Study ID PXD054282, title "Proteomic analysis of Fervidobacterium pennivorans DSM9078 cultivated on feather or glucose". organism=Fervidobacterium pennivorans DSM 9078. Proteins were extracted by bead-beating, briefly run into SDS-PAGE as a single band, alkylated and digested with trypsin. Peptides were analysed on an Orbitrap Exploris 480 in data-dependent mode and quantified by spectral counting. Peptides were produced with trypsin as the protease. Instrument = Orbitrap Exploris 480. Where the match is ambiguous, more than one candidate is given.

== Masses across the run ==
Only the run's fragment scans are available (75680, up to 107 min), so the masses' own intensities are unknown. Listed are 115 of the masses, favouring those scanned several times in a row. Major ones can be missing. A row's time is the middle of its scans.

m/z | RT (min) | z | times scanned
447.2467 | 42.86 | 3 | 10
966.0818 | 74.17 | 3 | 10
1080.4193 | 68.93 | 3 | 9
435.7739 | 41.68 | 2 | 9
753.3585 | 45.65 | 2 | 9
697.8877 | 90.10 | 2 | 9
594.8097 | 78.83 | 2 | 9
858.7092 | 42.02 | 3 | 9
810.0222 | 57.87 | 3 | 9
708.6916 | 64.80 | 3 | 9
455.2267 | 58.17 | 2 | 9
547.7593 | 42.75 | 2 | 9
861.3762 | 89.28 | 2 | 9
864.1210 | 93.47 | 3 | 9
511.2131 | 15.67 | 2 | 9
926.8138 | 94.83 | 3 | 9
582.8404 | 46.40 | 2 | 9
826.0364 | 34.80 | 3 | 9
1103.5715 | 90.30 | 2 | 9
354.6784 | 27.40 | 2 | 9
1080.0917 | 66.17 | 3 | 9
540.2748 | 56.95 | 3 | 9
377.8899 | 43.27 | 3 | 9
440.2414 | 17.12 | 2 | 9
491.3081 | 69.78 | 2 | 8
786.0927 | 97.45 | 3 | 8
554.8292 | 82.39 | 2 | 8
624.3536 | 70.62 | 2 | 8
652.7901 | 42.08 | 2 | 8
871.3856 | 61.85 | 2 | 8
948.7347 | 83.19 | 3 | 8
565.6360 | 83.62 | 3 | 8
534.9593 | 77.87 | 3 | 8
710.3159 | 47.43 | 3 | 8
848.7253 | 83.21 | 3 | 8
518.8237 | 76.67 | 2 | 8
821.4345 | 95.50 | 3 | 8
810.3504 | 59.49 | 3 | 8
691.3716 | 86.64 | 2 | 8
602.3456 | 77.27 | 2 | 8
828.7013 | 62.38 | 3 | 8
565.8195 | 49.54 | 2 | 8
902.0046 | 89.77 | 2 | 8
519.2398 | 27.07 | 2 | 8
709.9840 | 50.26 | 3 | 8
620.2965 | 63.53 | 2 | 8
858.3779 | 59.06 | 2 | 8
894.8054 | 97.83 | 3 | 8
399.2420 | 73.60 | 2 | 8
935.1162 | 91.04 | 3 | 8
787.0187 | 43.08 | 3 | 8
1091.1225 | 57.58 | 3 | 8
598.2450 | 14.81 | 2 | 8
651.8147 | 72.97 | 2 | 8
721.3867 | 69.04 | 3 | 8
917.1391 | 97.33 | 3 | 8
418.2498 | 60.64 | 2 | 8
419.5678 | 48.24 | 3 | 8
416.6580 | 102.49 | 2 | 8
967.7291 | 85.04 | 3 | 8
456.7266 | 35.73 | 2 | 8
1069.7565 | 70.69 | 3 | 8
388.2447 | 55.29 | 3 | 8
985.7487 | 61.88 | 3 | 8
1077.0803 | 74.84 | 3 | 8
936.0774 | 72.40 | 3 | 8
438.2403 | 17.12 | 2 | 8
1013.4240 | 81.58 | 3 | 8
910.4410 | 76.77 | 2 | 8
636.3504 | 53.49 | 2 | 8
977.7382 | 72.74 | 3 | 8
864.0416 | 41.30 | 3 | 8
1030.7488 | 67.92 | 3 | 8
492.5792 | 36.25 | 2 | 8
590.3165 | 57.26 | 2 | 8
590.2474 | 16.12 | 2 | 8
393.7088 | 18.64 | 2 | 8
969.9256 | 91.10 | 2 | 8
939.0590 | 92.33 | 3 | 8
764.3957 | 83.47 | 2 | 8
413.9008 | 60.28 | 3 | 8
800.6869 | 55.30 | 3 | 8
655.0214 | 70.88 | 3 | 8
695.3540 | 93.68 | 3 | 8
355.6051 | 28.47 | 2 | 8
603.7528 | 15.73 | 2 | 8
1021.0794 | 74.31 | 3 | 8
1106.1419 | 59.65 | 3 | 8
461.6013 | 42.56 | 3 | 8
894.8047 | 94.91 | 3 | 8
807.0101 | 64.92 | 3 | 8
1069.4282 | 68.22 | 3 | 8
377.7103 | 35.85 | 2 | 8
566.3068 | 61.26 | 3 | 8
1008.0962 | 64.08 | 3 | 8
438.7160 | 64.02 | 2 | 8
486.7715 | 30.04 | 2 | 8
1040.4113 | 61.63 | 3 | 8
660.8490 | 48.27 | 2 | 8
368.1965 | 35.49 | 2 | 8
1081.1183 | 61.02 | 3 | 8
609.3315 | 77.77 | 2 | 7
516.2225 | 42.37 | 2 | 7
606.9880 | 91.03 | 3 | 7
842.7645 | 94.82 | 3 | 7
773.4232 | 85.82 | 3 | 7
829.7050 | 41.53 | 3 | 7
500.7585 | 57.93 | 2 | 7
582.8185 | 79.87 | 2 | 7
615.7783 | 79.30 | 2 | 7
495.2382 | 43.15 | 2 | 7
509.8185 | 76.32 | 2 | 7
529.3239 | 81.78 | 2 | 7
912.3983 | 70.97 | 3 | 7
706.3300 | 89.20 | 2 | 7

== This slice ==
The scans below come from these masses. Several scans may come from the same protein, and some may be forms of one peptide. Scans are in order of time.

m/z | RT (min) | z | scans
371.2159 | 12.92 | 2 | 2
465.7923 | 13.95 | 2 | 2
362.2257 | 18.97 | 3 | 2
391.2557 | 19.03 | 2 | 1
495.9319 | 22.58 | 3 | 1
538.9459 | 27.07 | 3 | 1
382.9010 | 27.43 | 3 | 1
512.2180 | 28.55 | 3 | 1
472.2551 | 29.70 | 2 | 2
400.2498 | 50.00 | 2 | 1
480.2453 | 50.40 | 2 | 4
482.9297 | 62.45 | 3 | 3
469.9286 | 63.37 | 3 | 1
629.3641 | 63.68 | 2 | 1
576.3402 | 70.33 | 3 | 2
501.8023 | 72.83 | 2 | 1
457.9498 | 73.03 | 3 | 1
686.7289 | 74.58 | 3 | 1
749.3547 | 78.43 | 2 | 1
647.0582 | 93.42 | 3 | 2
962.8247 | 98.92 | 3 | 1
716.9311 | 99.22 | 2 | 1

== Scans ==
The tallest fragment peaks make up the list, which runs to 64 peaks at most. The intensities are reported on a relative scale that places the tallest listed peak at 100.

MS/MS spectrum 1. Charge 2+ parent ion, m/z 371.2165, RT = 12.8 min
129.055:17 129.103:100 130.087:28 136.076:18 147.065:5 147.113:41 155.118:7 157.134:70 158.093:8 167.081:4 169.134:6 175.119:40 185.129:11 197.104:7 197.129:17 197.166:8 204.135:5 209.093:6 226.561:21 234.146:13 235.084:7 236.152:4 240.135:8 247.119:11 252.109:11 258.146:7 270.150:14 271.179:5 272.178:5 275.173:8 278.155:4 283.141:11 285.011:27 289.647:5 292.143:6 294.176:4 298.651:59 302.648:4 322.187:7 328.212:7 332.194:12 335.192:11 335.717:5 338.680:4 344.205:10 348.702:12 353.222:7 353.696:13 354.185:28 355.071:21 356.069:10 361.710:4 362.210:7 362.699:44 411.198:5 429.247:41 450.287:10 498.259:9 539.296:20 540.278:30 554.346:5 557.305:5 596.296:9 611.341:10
Proposed peptide: AIQPGQK - almost certain, 99%
Protein: Adenine phosphoribosyltransferase (apt, H9UDI3)
Labelled peaks:
* 147.113 = y1
* 275.173 = y2
* 332.194 = y3
* 429.247 = y4
* 557.305 = y5
* 185.129 = b2
* 129.103 = y1-18
* 130.087 = y1-17
* 258.146 = y2-17
* 540.278 = y5-17
* 157.134 = a2
* 362.210 = precursor-18^2
* 362.699 = precursor-17^2
* 283.141 = internal QPG
* 411.198 = internal QPGQ

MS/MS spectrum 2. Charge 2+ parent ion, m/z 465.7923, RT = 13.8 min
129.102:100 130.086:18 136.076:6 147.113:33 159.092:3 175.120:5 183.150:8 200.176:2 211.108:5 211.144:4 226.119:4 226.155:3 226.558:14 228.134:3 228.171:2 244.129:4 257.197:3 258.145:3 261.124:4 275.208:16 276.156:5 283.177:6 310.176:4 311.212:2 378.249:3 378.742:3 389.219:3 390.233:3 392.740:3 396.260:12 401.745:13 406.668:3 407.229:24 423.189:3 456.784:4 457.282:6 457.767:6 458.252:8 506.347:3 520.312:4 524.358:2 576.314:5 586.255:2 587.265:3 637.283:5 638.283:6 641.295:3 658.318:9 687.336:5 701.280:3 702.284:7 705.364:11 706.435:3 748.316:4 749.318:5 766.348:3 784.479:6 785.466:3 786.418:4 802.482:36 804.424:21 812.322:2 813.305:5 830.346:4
Proposed peptide: KPGKLPYK - almost certain, 99%
Protein: Adenine phosphoribosyltransferase (apt, H9UDI3)
Labelled peaks:
* 147.113 = y1
* 310.176 = y2
* 407.229 = y3
* 520.312 = y4
* 802.482 = y7
* 401.745 = y7^2
* 226.155 = b2
* 283.177 = b3
* 524.358 = b5
* 784.479 = b7
* 392.740 = b7^2
* 129.102 = y1-18
* 130.086 = y1-17
* 389.219 = y3-18
* 506.347 = b5-18
* 456.784 = precursor-18^2
* 457.282 = precursor-17^2
* 396.260 = internal PGKL
* 136.076 = immonium Y
Looks chimeric with: KVEWDKK (2+), giving b2 228.171, y2 275.208, y3 390.233, y4 576.314, b5 658.318, b6 786.418, y6 804.424

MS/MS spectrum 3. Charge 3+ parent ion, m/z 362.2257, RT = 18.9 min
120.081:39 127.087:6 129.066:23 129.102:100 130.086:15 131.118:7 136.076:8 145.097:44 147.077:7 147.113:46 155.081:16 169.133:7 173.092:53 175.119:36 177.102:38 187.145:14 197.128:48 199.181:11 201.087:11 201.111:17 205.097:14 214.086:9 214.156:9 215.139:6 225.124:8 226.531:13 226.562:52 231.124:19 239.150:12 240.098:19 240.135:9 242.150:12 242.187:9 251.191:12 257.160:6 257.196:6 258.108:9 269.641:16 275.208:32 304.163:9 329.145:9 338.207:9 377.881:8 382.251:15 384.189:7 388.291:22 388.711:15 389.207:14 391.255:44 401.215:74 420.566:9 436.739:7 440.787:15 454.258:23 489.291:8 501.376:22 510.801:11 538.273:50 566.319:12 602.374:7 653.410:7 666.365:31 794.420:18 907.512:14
Proposed peptide: GFVPVRKPGK - highly likely, 90%
Protein: Adenine phosphoribosyltransferase (apt, H9UDI3)
Labelled peaks:
* 147.113 = y1
* 391.255 = y7^2
* 440.787 = y8^2
* 205.097 = b2
* 304.163 = b3
* 401.215 = b4
* 129.102 = y1-18
* 130.086 = y1-17
* 177.102 = a2
* 120.081 = immonium F

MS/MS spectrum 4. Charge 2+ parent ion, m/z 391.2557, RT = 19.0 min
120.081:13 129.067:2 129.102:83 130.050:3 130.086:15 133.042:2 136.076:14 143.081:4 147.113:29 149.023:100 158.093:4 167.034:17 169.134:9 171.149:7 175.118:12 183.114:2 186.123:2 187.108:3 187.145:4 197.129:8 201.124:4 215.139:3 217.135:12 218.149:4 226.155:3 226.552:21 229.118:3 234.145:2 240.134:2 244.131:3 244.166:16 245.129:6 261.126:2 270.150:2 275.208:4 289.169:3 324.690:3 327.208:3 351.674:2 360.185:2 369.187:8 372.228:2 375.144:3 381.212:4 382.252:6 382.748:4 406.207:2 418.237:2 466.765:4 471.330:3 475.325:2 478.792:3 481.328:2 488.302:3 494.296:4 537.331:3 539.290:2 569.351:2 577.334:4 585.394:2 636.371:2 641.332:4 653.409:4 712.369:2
Proposed peptide: no confident match

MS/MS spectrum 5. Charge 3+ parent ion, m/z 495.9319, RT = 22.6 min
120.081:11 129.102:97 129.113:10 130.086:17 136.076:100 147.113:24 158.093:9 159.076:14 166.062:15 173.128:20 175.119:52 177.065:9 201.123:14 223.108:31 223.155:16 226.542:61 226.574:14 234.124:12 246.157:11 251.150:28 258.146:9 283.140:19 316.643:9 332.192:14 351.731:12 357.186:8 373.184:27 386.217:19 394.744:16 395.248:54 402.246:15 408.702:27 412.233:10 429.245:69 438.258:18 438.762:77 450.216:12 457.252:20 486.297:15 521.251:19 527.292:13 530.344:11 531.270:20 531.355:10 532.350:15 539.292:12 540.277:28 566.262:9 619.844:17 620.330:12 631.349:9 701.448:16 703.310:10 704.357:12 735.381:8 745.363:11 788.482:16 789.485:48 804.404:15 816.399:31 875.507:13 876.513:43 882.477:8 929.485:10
Against scan 1, the neutral mass is about 744.36 Da heavier. The peaks in common include scan 1's y1, y3 and y4. Moved by the same mass: scan 1's b2 to 929.485 (b8 here).
Proposed peptide: LHIHEDAIQPGQK - almost certain, 99%
Protein: Adenine phosphoribosyltransferase (apt, H9UDI3)
Labelled peaks:
* 147.113 = y1
* 332.192 = y3
* 429.245 = y4
* 251.150 = b2
* 745.363 = b6
* 373.184 = b6^2
* 816.399 = b7
* 408.702 = b7^2
* 929.485 = b8
* 129.102 = y1-18
* 130.086 = y1-17
* 258.146 = y2-17
* 540.277 = y5-17
* 223.155 = a2
* 283.140 = internal QPG

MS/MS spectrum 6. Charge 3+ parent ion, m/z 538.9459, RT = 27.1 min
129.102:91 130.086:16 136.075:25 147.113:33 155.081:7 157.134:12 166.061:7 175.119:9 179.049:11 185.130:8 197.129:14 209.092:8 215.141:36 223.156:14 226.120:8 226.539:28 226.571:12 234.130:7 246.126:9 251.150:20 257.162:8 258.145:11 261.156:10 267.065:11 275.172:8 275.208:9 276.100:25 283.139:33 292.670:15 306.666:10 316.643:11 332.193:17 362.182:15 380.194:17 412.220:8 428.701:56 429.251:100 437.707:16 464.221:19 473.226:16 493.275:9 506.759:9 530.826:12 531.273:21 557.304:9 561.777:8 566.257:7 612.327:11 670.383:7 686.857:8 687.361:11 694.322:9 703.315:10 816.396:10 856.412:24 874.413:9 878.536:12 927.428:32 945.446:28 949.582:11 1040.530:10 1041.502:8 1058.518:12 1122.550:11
Relative to scan 5, this peptide measures about 129.04 Da heavier. Recurring here: that scan's y1, y3 and y4. Shifted by that mass, divided by the ion's charge: scan 5's b2 to 380.194 (b3 here), b6 to 874.413 (b7 here), b6^2 to 437.707 (b7^2 here), b7 to 945.446 (b8 here), b7^2 to 473.226 (b8^2 here).
Proposed peptide: ELHIHEDAIQPGQK - almost certain, 99%
Protein: Adenine phosphoribosyltransferase (apt, H9UDI3)
Labelled peaks:
* 147.113 = y1
* 275.172 = y2
* 332.193 = y3
* 429.251 = y4
* 557.304 = y5
* 670.383 = y6
* 1122.550 = y10
* 561.777 = y10^2
* 686.857 = y12^2
* 380.194 = b3
* 493.275 = b4
* 874.413 = b7
* 437.707 = b7^2
* 945.446 = b8
* 473.226 = b8^2
* 1058.518 = b9
* 129.102 = y1-18
* 130.086 = y1-17
* 257.162 = y2-18
* 258.145 = y2-17
* 412.220 = y4-17
* 362.182 = b3-18
* 612.327 = b5-18
* 306.666 = b5-18^2
* 856.412 = b7-18
* 428.701 = b7-18^2
* 927.428 = b8-18
* 464.221 = b8-18^2
* 1040.530 = b9-18
* 215.141 = a2
* 155.081 = internal PG
* 157.134 = internal AI-28
* 185.130 = internal AI
* 223.156 = internal LH-28
* 226.120 = internal QP
* 251.150 = internal LH
* 283.139 = internal QPG
* 687.361 = y12^2+i

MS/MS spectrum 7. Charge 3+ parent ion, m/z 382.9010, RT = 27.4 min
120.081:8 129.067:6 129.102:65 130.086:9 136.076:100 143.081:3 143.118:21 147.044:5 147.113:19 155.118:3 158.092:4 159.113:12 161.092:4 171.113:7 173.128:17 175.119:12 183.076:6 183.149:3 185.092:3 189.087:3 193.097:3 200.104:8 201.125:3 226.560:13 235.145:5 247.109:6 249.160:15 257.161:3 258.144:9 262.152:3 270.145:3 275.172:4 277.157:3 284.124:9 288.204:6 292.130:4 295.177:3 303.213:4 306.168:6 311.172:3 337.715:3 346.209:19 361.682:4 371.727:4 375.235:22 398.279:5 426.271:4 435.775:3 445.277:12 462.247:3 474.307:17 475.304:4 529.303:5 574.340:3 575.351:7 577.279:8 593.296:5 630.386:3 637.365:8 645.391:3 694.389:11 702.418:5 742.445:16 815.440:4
Proposed peptide: IKYPKELQK - highly likely, 95%
Protein: Glycosyltransferase family 2 protein (ENT72_05905, A0A7C4W639)
Labelled peaks:
* 147.113 = y1
* 275.172 = y2
* 645.391 = y5
* 742.445 = y6
* 371.727 = y6^2
* 129.102 = y1-18
* 130.086 = y1-17
* 257.161 = y2-18
* 258.144 = y2-17
* 136.076 = immonium Y

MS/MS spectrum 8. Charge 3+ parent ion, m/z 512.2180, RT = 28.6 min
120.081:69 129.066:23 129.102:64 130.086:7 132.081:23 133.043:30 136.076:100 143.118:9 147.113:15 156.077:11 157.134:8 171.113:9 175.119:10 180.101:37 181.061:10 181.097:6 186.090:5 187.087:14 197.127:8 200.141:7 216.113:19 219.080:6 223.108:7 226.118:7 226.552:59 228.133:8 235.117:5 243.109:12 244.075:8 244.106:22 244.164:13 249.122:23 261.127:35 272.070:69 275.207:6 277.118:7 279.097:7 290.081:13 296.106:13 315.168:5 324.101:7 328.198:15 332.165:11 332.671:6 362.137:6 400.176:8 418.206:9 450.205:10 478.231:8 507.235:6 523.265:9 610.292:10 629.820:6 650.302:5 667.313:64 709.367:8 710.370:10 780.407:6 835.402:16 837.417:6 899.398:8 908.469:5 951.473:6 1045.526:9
Proposed peptide: no peptide assigned
Part of the spectrum fits: AGGGIGSNFSR (2+), giving b2 129.066, y1 175.119, b4 243.109, y4 523.265, y5 610.292, y6 667.313, y8 837.417

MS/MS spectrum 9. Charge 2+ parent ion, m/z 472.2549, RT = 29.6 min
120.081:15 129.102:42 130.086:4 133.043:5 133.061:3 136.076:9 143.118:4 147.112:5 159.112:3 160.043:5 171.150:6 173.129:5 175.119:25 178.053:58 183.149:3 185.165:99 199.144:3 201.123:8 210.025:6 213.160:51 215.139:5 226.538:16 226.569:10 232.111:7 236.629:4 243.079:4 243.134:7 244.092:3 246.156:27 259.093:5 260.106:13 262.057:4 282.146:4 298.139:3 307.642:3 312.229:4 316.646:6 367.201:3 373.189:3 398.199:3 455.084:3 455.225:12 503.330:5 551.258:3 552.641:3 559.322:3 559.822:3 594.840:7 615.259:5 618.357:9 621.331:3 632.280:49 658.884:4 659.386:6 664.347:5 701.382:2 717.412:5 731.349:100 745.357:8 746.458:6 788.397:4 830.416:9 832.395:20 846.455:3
Proposed peptide: LVVC[Carbamidomethyl]PEAR - almost certain, 99%
Protein: Adenine phosphoribosyltransferase (apt, H9UDI3)
Labelled peaks:
* 175.119 = y1
* 246.156 = y2
* 236.629 = y4^2
* 632.280 = y5
* 316.646 = y5^2
* 731.349 = y6
* 830.416 = y7
* 213.160 = b2
* 312.229 = b3
* 455.225 = y4-17
* 615.259 = y5-17
* 307.642 = y5-18^2
* 185.165 = a2
* 171.150 = internal VV-28
* 199.144 = internal VV
* 232.111 = internal VC[Carbamidomethyl]-28
* 260.106 = internal VC[Carbamidomethyl]
* 298.139 = internal PEA
* 133.043 = immonium C(cam)

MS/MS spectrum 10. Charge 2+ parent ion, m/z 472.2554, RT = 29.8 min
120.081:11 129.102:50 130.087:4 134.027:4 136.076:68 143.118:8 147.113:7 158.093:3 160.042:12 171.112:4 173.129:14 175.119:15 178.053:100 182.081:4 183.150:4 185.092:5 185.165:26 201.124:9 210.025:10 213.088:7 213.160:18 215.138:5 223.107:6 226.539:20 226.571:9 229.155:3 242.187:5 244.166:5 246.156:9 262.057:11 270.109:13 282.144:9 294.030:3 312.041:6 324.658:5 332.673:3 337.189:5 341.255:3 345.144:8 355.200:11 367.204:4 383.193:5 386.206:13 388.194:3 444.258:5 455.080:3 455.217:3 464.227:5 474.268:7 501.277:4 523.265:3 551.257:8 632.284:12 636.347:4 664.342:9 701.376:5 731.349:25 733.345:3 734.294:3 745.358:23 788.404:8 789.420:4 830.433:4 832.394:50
Same precursor as scan 9 and at about the same time. The peaks in common include scan 9's b2, y1, y2, y5 and y6.
Proposed peptide: LVVC[Carbamidomethyl]PEAR - more likely than not, 80%
Protein: Adenine phosphoribosyltransferase (apt, H9UDI3), if the peptide is right
Labelled peaks:
* 175.119 = y1
* 246.156 = y2
* 632.284 = y5
* 731.349 = y6
* 213.160 = b2
* 158.093 = y1-17
* 185.165 = a2

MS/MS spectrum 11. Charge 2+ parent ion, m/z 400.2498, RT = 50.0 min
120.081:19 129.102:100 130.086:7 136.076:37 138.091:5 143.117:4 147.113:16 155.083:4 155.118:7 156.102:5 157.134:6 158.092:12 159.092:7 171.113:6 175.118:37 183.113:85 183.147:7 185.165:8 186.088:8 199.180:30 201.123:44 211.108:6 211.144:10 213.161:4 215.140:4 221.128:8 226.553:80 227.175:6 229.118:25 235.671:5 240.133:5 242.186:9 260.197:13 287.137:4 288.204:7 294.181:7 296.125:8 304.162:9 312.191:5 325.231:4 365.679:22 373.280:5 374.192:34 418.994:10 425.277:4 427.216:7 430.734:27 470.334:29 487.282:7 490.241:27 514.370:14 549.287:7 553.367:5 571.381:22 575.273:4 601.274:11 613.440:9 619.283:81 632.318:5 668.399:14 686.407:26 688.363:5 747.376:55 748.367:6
Proposed peptide: DITPLIK - highly likely, 95%
Protein: Adenine phosphoribosyltransferase (apt, H9UDI3)
Labelled peaks:
* 147.113 = y1
* 260.197 = y2
* 373.280 = y3
* 470.334 = y4
* 235.671 = y4^2
* 571.381 = y5
* 229.118 = b2
* 427.216 = b4
* 129.102 = y1-18
* 130.086 = y1-17
* 242.186 = y2-18
* 553.367 = y5-18
* 211.108 = b2-18
* 201.123 = a2

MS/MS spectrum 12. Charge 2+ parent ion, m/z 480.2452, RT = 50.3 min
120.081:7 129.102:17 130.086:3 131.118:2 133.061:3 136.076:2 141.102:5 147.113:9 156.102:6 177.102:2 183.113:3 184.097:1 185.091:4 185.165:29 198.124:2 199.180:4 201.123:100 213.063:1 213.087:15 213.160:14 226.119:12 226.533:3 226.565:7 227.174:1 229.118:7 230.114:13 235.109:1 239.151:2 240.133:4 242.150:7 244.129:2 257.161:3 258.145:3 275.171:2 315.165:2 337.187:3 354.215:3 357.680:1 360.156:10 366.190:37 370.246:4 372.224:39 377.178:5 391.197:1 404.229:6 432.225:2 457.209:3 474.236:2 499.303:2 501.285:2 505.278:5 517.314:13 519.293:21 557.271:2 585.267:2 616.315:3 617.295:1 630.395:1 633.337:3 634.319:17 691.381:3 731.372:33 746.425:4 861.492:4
Proposed peptide: DIPDFPQK - almost certain, 99%
Protein: Adenine phosphoribosyltransferase (apt, H9UDI3)
Labelled peaks:
* 147.113 = y1
* 275.171 = y2
* 372.224 = y3
* 519.293 = y4
* 634.319 = y5
* 731.372 = y6
* 366.190 = y6^2
* 229.118 = b2
* 129.102 = y1-18
* 130.086 = y1-17
* 257.161 = y2-18
* 258.145 = y2-17
* 354.215 = y3-18
* 501.285 = y4-18
* 616.315 = y5-18
* 617.295 = y5-17
* 357.680 = y6-17^2
* 201.123 = a2
* 185.091 = internal PD-28
* 198.124 = internal PQ-28
* 213.087 = internal PD
* 226.119 = internal PQ
* 360.156 = internal PDF
* 457.209 = internal PDFP
* 585.267 = internal PDFPQ
* 120.081 = immonium F

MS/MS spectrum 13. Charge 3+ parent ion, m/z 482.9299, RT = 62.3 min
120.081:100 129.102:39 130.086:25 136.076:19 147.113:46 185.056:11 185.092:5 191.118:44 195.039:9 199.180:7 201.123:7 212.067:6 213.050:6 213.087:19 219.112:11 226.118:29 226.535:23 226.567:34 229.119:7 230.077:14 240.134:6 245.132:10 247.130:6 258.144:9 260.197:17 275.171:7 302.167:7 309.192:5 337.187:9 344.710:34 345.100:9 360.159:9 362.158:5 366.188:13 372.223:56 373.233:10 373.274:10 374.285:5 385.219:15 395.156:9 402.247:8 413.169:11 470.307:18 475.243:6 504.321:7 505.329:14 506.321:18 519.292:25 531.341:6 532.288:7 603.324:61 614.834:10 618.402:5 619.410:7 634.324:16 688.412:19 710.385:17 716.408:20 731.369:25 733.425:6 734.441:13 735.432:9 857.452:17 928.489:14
Compared with scan 12, this peptide measures about 487.29 Da heavier. Shared peaks include scan 12's y1, y2, y3, y4, y5, y6 and y6^2. Moved by the same mass: scan 12's b2 to 716.408 (b6 here).
Proposed peptide: AFIRDIPDFPQK - almost certain, 99%
Protein: Adenine phosphoribosyltransferase (apt, H9UDI3)
Labelled peaks:
* 147.113 = y1
* 275.171 = y2
* 372.223 = y3
* 519.292 = y4
* 634.324 = y5
* 731.369 = y6
* 366.188 = y6^2
* 614.834 = y10^2
* 219.112 = b2
* 603.324 = b5
* 302.167 = b5^2
* 716.408 = b6
* 928.489 = b8
* 129.102 = y1-18
* 130.086 = y1-17
* 258.144 = y2-17
* 191.118 = a2
* 688.412 = a6
* 185.092 = internal PD-28
* 201.123 = internal DI-28
* 213.087 = internal PD
* 226.118 = internal PQ
* 229.119 = internal DI
* 385.219 = internal IRD
* 532.288 = internal FIRD
* 120.081 = immonium F

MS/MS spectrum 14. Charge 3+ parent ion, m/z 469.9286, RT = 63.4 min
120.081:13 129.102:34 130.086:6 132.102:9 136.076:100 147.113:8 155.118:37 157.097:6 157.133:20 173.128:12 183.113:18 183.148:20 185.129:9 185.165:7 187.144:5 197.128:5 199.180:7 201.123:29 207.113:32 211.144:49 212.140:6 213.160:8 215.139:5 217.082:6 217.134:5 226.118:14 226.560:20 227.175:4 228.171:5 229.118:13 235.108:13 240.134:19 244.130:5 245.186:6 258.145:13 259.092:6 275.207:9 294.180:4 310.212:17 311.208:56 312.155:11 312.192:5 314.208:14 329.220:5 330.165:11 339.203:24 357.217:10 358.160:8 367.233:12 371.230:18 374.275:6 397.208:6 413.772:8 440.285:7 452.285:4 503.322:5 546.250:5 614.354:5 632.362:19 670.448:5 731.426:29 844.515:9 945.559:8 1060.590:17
Proposed peptide: YAIDTIVEEVKK - almost certain, 99%
Protein: Adenine phosphoribosyltransferase (apt, H9UDI3)
Labelled peaks:
* 147.113 = y1
* 275.207 = y2
* 374.275 = y3
* 503.322 = y4
* 632.362 = y5
* 731.426 = y6
* 844.515 = y7
* 945.559 = y8
* 1060.590 = y9
* 235.108 = b2
* 129.102 = y1-18
* 130.086 = y1-17
* 614.354 = y5-18
* 357.217 = y6-18^2
* 546.250 = b5-18
* 207.113 = a2
* 312.155 = internal IDT-18
* 314.208 = internal TIV
* 330.165 = internal IDT
* 358.160 = internal VEE
* 136.076 = immonium Y

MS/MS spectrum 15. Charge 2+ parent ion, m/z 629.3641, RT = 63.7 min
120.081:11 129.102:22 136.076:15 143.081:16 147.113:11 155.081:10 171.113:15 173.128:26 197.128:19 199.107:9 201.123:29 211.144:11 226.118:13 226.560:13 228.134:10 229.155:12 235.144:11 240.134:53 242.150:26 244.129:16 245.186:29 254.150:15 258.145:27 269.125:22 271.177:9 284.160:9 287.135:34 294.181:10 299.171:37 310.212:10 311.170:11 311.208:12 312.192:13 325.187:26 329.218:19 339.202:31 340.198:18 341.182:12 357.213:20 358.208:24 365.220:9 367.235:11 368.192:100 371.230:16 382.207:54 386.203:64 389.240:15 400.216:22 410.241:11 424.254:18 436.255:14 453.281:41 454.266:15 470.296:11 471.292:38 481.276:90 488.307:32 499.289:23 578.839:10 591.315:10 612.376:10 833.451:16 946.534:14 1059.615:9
Proposed peptide: TPLIKNPEAFK - highly likely, 90%
Protein: Adenine phosphoribosyltransferase (apt, H9UDI3)
Labelled peaks:
* 147.113 = y1
* 294.181 = y2
* 365.220 = y3
* 591.315 = y5
* 833.451 = y7
* 946.534 = y8
* 1059.615 = y9
* 578.839 = y10^2
* 199.107 = b2
* 312.192 = b3
* 129.102 = y1-18
* 171.113 = a2
* 120.081 = immonium F

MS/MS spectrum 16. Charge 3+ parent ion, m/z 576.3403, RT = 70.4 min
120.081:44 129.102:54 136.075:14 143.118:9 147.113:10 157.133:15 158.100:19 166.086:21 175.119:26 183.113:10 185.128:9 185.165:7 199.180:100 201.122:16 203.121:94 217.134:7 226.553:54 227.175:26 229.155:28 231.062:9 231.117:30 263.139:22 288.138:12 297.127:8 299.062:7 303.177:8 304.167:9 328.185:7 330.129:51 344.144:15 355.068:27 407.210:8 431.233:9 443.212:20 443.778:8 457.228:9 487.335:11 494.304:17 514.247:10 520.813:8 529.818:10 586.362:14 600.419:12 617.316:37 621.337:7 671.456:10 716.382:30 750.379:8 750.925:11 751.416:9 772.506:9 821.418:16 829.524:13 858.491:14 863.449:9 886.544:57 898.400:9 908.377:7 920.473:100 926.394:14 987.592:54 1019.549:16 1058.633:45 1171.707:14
Proposed peptide: IIDDVLATGGTALALKR - almost certain, 99%
Protein: Adenine phosphoribosyltransferase (apt, H9UDI3)
Labelled peaks:
* 175.119 = y1
* 487.335 = y4
* 600.419 = y5
* 671.456 = y6
* 772.506 = y7
* 829.524 = y8
* 886.544 = y9
* 443.778 = y9^2
* 987.592 = y10
* 494.304 = y10^2
* 1058.633 = y11
* 529.818 = y11^2
* 1171.707 = y12
* 586.362 = y12^2
* 750.925 = y15^2
* 227.175 = b2
* 457.228 = b4
* 520.813 = y11-18^2
* 199.180 = a2
* 328.185 = internal DVL
* 330.129 = internal DDV
* 344.144 = internal IDD
* 443.212 = internal IDDV

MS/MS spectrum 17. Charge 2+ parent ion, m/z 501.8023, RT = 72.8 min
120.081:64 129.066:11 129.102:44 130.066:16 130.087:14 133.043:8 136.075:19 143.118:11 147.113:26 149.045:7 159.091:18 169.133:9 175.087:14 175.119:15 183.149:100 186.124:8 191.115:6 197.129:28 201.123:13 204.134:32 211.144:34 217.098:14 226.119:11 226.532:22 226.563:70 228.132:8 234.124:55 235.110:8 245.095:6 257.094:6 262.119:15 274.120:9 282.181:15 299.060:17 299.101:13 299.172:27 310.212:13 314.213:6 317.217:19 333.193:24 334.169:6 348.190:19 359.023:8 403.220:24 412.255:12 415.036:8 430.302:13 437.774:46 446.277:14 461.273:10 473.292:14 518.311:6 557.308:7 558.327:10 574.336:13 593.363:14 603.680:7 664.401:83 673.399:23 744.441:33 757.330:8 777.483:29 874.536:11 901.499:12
Proposed peptide: GAPIAYLLGK - almost certain, 99%
Protein: Adenine phosphoribosyltransferase (apt, H9UDI3)
Labelled peaks:
* 147.113 = y1
* 204.134 = y2
* 317.217 = y3
* 430.302 = y4
* 593.363 = y5
* 664.401 = y6
* 777.483 = y7
* 874.536 = y8
* 437.774 = y8^2
* 473.292 = y9^2
* 129.066 = b2
* 226.119 = b3
* 129.102 = y1-18
* 130.087 = y1-17
* 186.124 = y2-18
* 282.181 = internal API
* 348.190 = internal IAY
* 461.273 = internal IAYL
* 558.327 = internal PIAYL
* 136.075 = immonium Y

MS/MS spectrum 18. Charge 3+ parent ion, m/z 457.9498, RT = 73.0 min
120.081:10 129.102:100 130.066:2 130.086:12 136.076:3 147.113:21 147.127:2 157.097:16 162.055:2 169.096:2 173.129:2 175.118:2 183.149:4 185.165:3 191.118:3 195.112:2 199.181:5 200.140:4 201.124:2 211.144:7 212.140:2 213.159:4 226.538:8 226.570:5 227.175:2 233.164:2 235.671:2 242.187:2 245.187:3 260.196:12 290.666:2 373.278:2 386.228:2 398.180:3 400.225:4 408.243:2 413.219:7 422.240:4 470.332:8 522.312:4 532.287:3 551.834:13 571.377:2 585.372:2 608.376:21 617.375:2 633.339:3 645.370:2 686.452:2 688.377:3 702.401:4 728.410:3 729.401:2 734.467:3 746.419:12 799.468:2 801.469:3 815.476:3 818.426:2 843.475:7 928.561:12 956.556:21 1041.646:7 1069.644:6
Against scan 11, the neutral mass is about 572.34 Da heavier. Shared peaks include that scan's y1, y2, y3, y4, y4^2 and y5.
Proposed peptide: GVIFRDITPLIK - almost certain, 99%
Protein: Adenine phosphoribosyltransferase (apt, H9UDI3)
Labelled peaks:
* 147.113 = y1
* 260.196 = y2
* 373.278 = y3
* 470.332 = y4
* 235.671 = y4^2
* 571.377 = y5
* 551.834 = y9^2
* 608.376 = y10^2
* 157.097 = b2
* 688.377 = b6
* 130.086 = y1-17
* 129.102 = a2
* 242.187 = a3
* 183.149 = internal PL-28
* 185.165 = internal VI-28
* 199.181 = internal LI-28
* 211.144 = internal PL
* 213.159 = internal VI
* 227.175 = internal LI
* 532.287 = internal IFRD
* 120.081 = immonium F

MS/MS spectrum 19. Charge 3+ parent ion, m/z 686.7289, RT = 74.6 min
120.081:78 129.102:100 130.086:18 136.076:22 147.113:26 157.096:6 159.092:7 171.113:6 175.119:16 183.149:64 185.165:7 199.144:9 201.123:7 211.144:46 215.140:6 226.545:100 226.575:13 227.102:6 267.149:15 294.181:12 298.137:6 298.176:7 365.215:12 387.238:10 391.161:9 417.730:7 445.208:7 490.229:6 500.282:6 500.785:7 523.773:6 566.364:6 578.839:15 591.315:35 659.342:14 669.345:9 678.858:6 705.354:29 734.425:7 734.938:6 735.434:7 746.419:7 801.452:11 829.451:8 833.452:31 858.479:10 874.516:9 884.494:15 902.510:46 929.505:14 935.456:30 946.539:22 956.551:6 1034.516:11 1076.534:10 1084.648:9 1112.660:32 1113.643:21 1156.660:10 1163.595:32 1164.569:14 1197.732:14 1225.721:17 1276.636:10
Compared with scan 18, this peptide measures about 686.34 Da heavier. The peaks in common include scan 18's b2 and y1. Moved by the same mass, divided by the ion's charge: scan 18's y2 to 946.539 (y8 here), y4 to 1156.660 (y10 here), y4^2 to 578.839 (y10^2 here).
Proposed peptide: GVIFRDITPLIKNPEAFK - almost certain, 99%
Protein: Adenine phosphoribosyltransferase (apt, H9UDI3)
Labelled peaks:
* 147.113 = y1
* 294.181 = y2
* 365.215 = y3
* 591.315 = y5
* 705.354 = y6
* 833.452 = y7
* 946.539 = y8
* 1156.660 = y10
* 578.839 = y10^2
* 157.096 = b2
* 801.452 = b7
* 902.510 = b8
* 500.282 = b9^2
* 1112.660 = b10
* 1225.721 = b11
* 734.425 = b13^2
* 956.551 = b17^2
* 130.086 = y1-17
* 929.505 = y8-17
* 884.494 = b8-18
* 129.102 = a2
* 874.516 = a8
* 1084.648 = a10
* 1197.732 = a11
* 183.149 = internal PL-28
* 211.144 = internal PL
* 215.140 = internal IT
* 227.102 = internal PE
* 298.137 = internal PEA
* 445.208 = internal PEAF
* 566.364 = internal PLIKN
* 120.081 = immonium F
* 500.785 = b9^2+i

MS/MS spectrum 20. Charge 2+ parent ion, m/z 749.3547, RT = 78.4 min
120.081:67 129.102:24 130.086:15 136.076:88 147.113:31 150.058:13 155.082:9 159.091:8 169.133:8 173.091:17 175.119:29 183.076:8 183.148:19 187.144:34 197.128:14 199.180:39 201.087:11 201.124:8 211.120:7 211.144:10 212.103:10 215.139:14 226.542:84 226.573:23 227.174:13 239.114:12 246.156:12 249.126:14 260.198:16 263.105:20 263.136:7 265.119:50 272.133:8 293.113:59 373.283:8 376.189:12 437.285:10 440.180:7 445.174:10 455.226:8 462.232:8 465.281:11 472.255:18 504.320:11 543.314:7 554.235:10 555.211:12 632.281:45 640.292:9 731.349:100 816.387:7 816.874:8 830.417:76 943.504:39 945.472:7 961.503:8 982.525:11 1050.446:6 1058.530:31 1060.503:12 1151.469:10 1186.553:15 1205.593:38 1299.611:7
Against scan 9, this peptide measures about 554.20 Da heavier. Shared peaks include that scan's y1, y2, y5, y6 and y7.
Proposed peptide: YEFDLVVC[Carbamidomethyl]PEAR - almost certain, 99%
Protein: Adenine phosphoribosyltransferase (apt, H9UDI3)
Labelled peaks:
* 175.119 = y1
* 246.156 = y2
* 472.255 = y4
* 632.281 = y5
* 731.349 = y6
* 830.417 = y7
* 943.504 = y8
* 1058.530 = y9
* 1205.593 = y10
* 293.113 = b2
* 440.180 = b3
* 555.211 = b4
* 455.226 = y4-17
* 265.119 = a2
* 173.091 = internal EA-28
* 183.076 = internal EA-18
* 201.087 = internal EA
* 263.105 = internal FD
* 376.189 = internal FDL
* 120.081 = immonium F
* 136.076 = immonium Y

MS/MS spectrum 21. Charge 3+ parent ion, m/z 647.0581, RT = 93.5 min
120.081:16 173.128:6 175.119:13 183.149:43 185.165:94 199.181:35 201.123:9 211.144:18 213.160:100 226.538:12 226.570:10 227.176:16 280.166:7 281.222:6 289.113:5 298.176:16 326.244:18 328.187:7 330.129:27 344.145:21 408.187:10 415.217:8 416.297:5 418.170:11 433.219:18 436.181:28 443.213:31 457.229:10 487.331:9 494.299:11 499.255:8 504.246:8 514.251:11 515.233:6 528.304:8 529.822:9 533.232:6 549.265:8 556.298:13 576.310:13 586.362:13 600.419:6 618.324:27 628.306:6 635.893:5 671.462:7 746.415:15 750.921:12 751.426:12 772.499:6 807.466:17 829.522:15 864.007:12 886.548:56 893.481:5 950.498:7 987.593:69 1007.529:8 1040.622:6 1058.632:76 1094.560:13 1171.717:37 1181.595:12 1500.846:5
Against scan 16, the neutral mass is about 212.15 Da heavier. Recurring here: that scan's y9, y10, y10^2, y11, y11^2, y12, y12^2 and y15^2.
Proposed peptide: VLIIDDVLATGGTALALKR - almost certain, 99%
Protein: Adenine phosphoribosyltransferase (apt, H9UDI3)
Labelled peaks:
* 175.119 = y1
* 416.297 = y3
* 487.331 = y4
* 600.419 = y5
* 671.462 = y6
* 772.499 = y7
* 829.522 = y8
* 886.548 = y9
* 987.593 = y10
* 494.299 = y10^2
* 1058.632 = y11
* 529.822 = y11^2
* 1171.717 = y12
* 586.362 = y12^2
* 635.893 = y13^2
* 1500.846 = y15
* 750.921 = y15^2
* 807.466 = y16^2
* 864.007 = y17^2
* 213.160 = b2
* 326.244 = b3
* 1040.622 = y11-18
* 185.165 = a2
* 199.181 = internal LI-28
* 227.176 = internal LI
* 328.187 = internal DVL
* 330.129 = internal DDV
* 344.145 = internal IDD
* 443.213 = internal IDDV
* 457.229 = internal IIDD
* 751.426 = y15^2+i

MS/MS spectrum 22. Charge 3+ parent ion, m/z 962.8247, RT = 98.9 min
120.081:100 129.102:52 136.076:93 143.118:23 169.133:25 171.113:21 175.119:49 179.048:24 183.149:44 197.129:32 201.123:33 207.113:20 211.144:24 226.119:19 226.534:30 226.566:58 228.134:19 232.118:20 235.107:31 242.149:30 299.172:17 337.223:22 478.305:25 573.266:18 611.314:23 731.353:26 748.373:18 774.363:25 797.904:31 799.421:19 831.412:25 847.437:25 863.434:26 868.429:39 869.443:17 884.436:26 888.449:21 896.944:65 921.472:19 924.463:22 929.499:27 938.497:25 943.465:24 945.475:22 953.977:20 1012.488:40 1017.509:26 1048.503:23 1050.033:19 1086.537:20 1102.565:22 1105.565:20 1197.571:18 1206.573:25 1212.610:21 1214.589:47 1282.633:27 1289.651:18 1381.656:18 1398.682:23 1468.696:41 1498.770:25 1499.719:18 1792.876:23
Proposed peptide: YAIDTIVEEVKKYEFDLVVC[Carbamidomethyl]PEAR - about even, 60%
Protein: Adenine phosphoribosyltransferase (apt, H9UDI3), if the peptide is right
Labelled peaks:
* 175.119 = y1
* 731.353 = y6
* 1105.565 = y18^2
* 1212.610 = y20^2
* 235.107 = b2
* 868.429 = y14-18^2
* 207.113 = a2
* 120.081 = immonium F
* 136.076 = immonium Y
Looks chimeric with: AIGAGLAMGIGAIGPGIGEGNVGAHAMDAIAR (3+), giving b3 242.149, y8 884.436, y13 1282.633, y15 1468.696, y19 1792.876

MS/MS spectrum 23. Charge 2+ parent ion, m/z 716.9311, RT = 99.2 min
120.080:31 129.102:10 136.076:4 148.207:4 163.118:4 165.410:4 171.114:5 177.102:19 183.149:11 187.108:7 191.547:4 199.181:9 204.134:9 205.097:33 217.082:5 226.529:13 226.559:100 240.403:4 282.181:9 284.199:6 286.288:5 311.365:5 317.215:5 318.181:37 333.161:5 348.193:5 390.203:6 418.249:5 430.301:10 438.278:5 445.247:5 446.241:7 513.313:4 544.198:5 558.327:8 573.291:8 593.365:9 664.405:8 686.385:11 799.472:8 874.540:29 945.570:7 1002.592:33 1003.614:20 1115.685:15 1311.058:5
Against scan 17, the neutral mass is about 430.26 Da heavier. Shared peaks include scan 17's y2, y3, y4, y5, y6 and y8.
Proposed peptide: GFIIGAPIAYLLGK - almost certain, 99%
Protein: Adenine phosphoribosyltransferase (apt, H9UDI3)
Labelled peaks:
* 204.134 = y2
* 317.215 = y3
* 430.301 = y4
* 593.365 = y5
* 664.405 = y6
* 874.540 = y8
* 945.570 = y9
* 1002.592 = y10
* 1115.685 = y11
* 205.097 = b2
* 318.181 = b3
* 129.102 = y1-18
* 187.108 = y2-17
* 177.102 = a2
* 171.114 = internal IG
* 282.181 = internal API
* 284.199 = internal IIG
* 348.193 = internal IAY
* 445.247 = internal PIAY
* 558.327 = internal PIAYL
* 120.080 = immonium F
* 136.076 = immonium Y

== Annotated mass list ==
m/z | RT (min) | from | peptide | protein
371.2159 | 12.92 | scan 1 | AIQPGQK | apt
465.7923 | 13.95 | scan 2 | KPGKLPYK | apt
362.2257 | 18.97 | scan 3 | GFVPVRKPGK | apt
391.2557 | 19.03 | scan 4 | unlabelled | -
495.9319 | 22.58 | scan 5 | LHIHEDAIQPGQK | apt
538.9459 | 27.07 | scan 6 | ELHIHEDAIQPGQK | apt
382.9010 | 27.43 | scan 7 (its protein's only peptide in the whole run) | IKYPKELQK | Glycosyltransferase family 2 protein (A0A7C4W639) (rests on one peptide)
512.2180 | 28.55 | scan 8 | unlabelled | -
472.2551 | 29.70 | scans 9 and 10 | LVVC[Carbamidomethyl]PEAR | apt
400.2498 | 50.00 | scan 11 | DITPLIK | apt
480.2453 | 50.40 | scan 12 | DIPDFPQK | apt
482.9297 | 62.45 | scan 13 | AFIRDIPDFPQK | apt
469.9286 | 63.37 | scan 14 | YAIDTIVEEVKK | apt
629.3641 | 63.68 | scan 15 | TPLIKNPEAFK | apt
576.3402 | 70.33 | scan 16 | IIDDVLATGGTALALKR | apt
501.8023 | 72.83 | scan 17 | GAPIAYLLGK | apt
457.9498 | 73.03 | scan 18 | GVIFRDITPLIK | apt
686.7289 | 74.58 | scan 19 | GVIFRDITPLIKNPEAFK | apt
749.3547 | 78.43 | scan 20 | YEFDLVVC[Carbamidomethyl]PEAR | apt
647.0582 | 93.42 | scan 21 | VLIIDDVLATGGTALALKR | apt
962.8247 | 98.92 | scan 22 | YAIDTIVEEVKKYEFDLVVC[Carbamidomethyl]PEAR (uncertain) | apt, if the peptide is right
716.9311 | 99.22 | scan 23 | GFIIGAPIAYLLGK | apt

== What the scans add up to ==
- Scans 1, 2, 3, 5, 6, 9, 11, 12, 13, 14, 15, 16, 17, 18, 19, 20, 21 and 23: 18 peptides of Adenine phosphoribosyltransferase (apt, H9UDI3). These scans cover residues 5-86 and 100-132 of its 170 residues. Scans 10 and 22 may belong here too.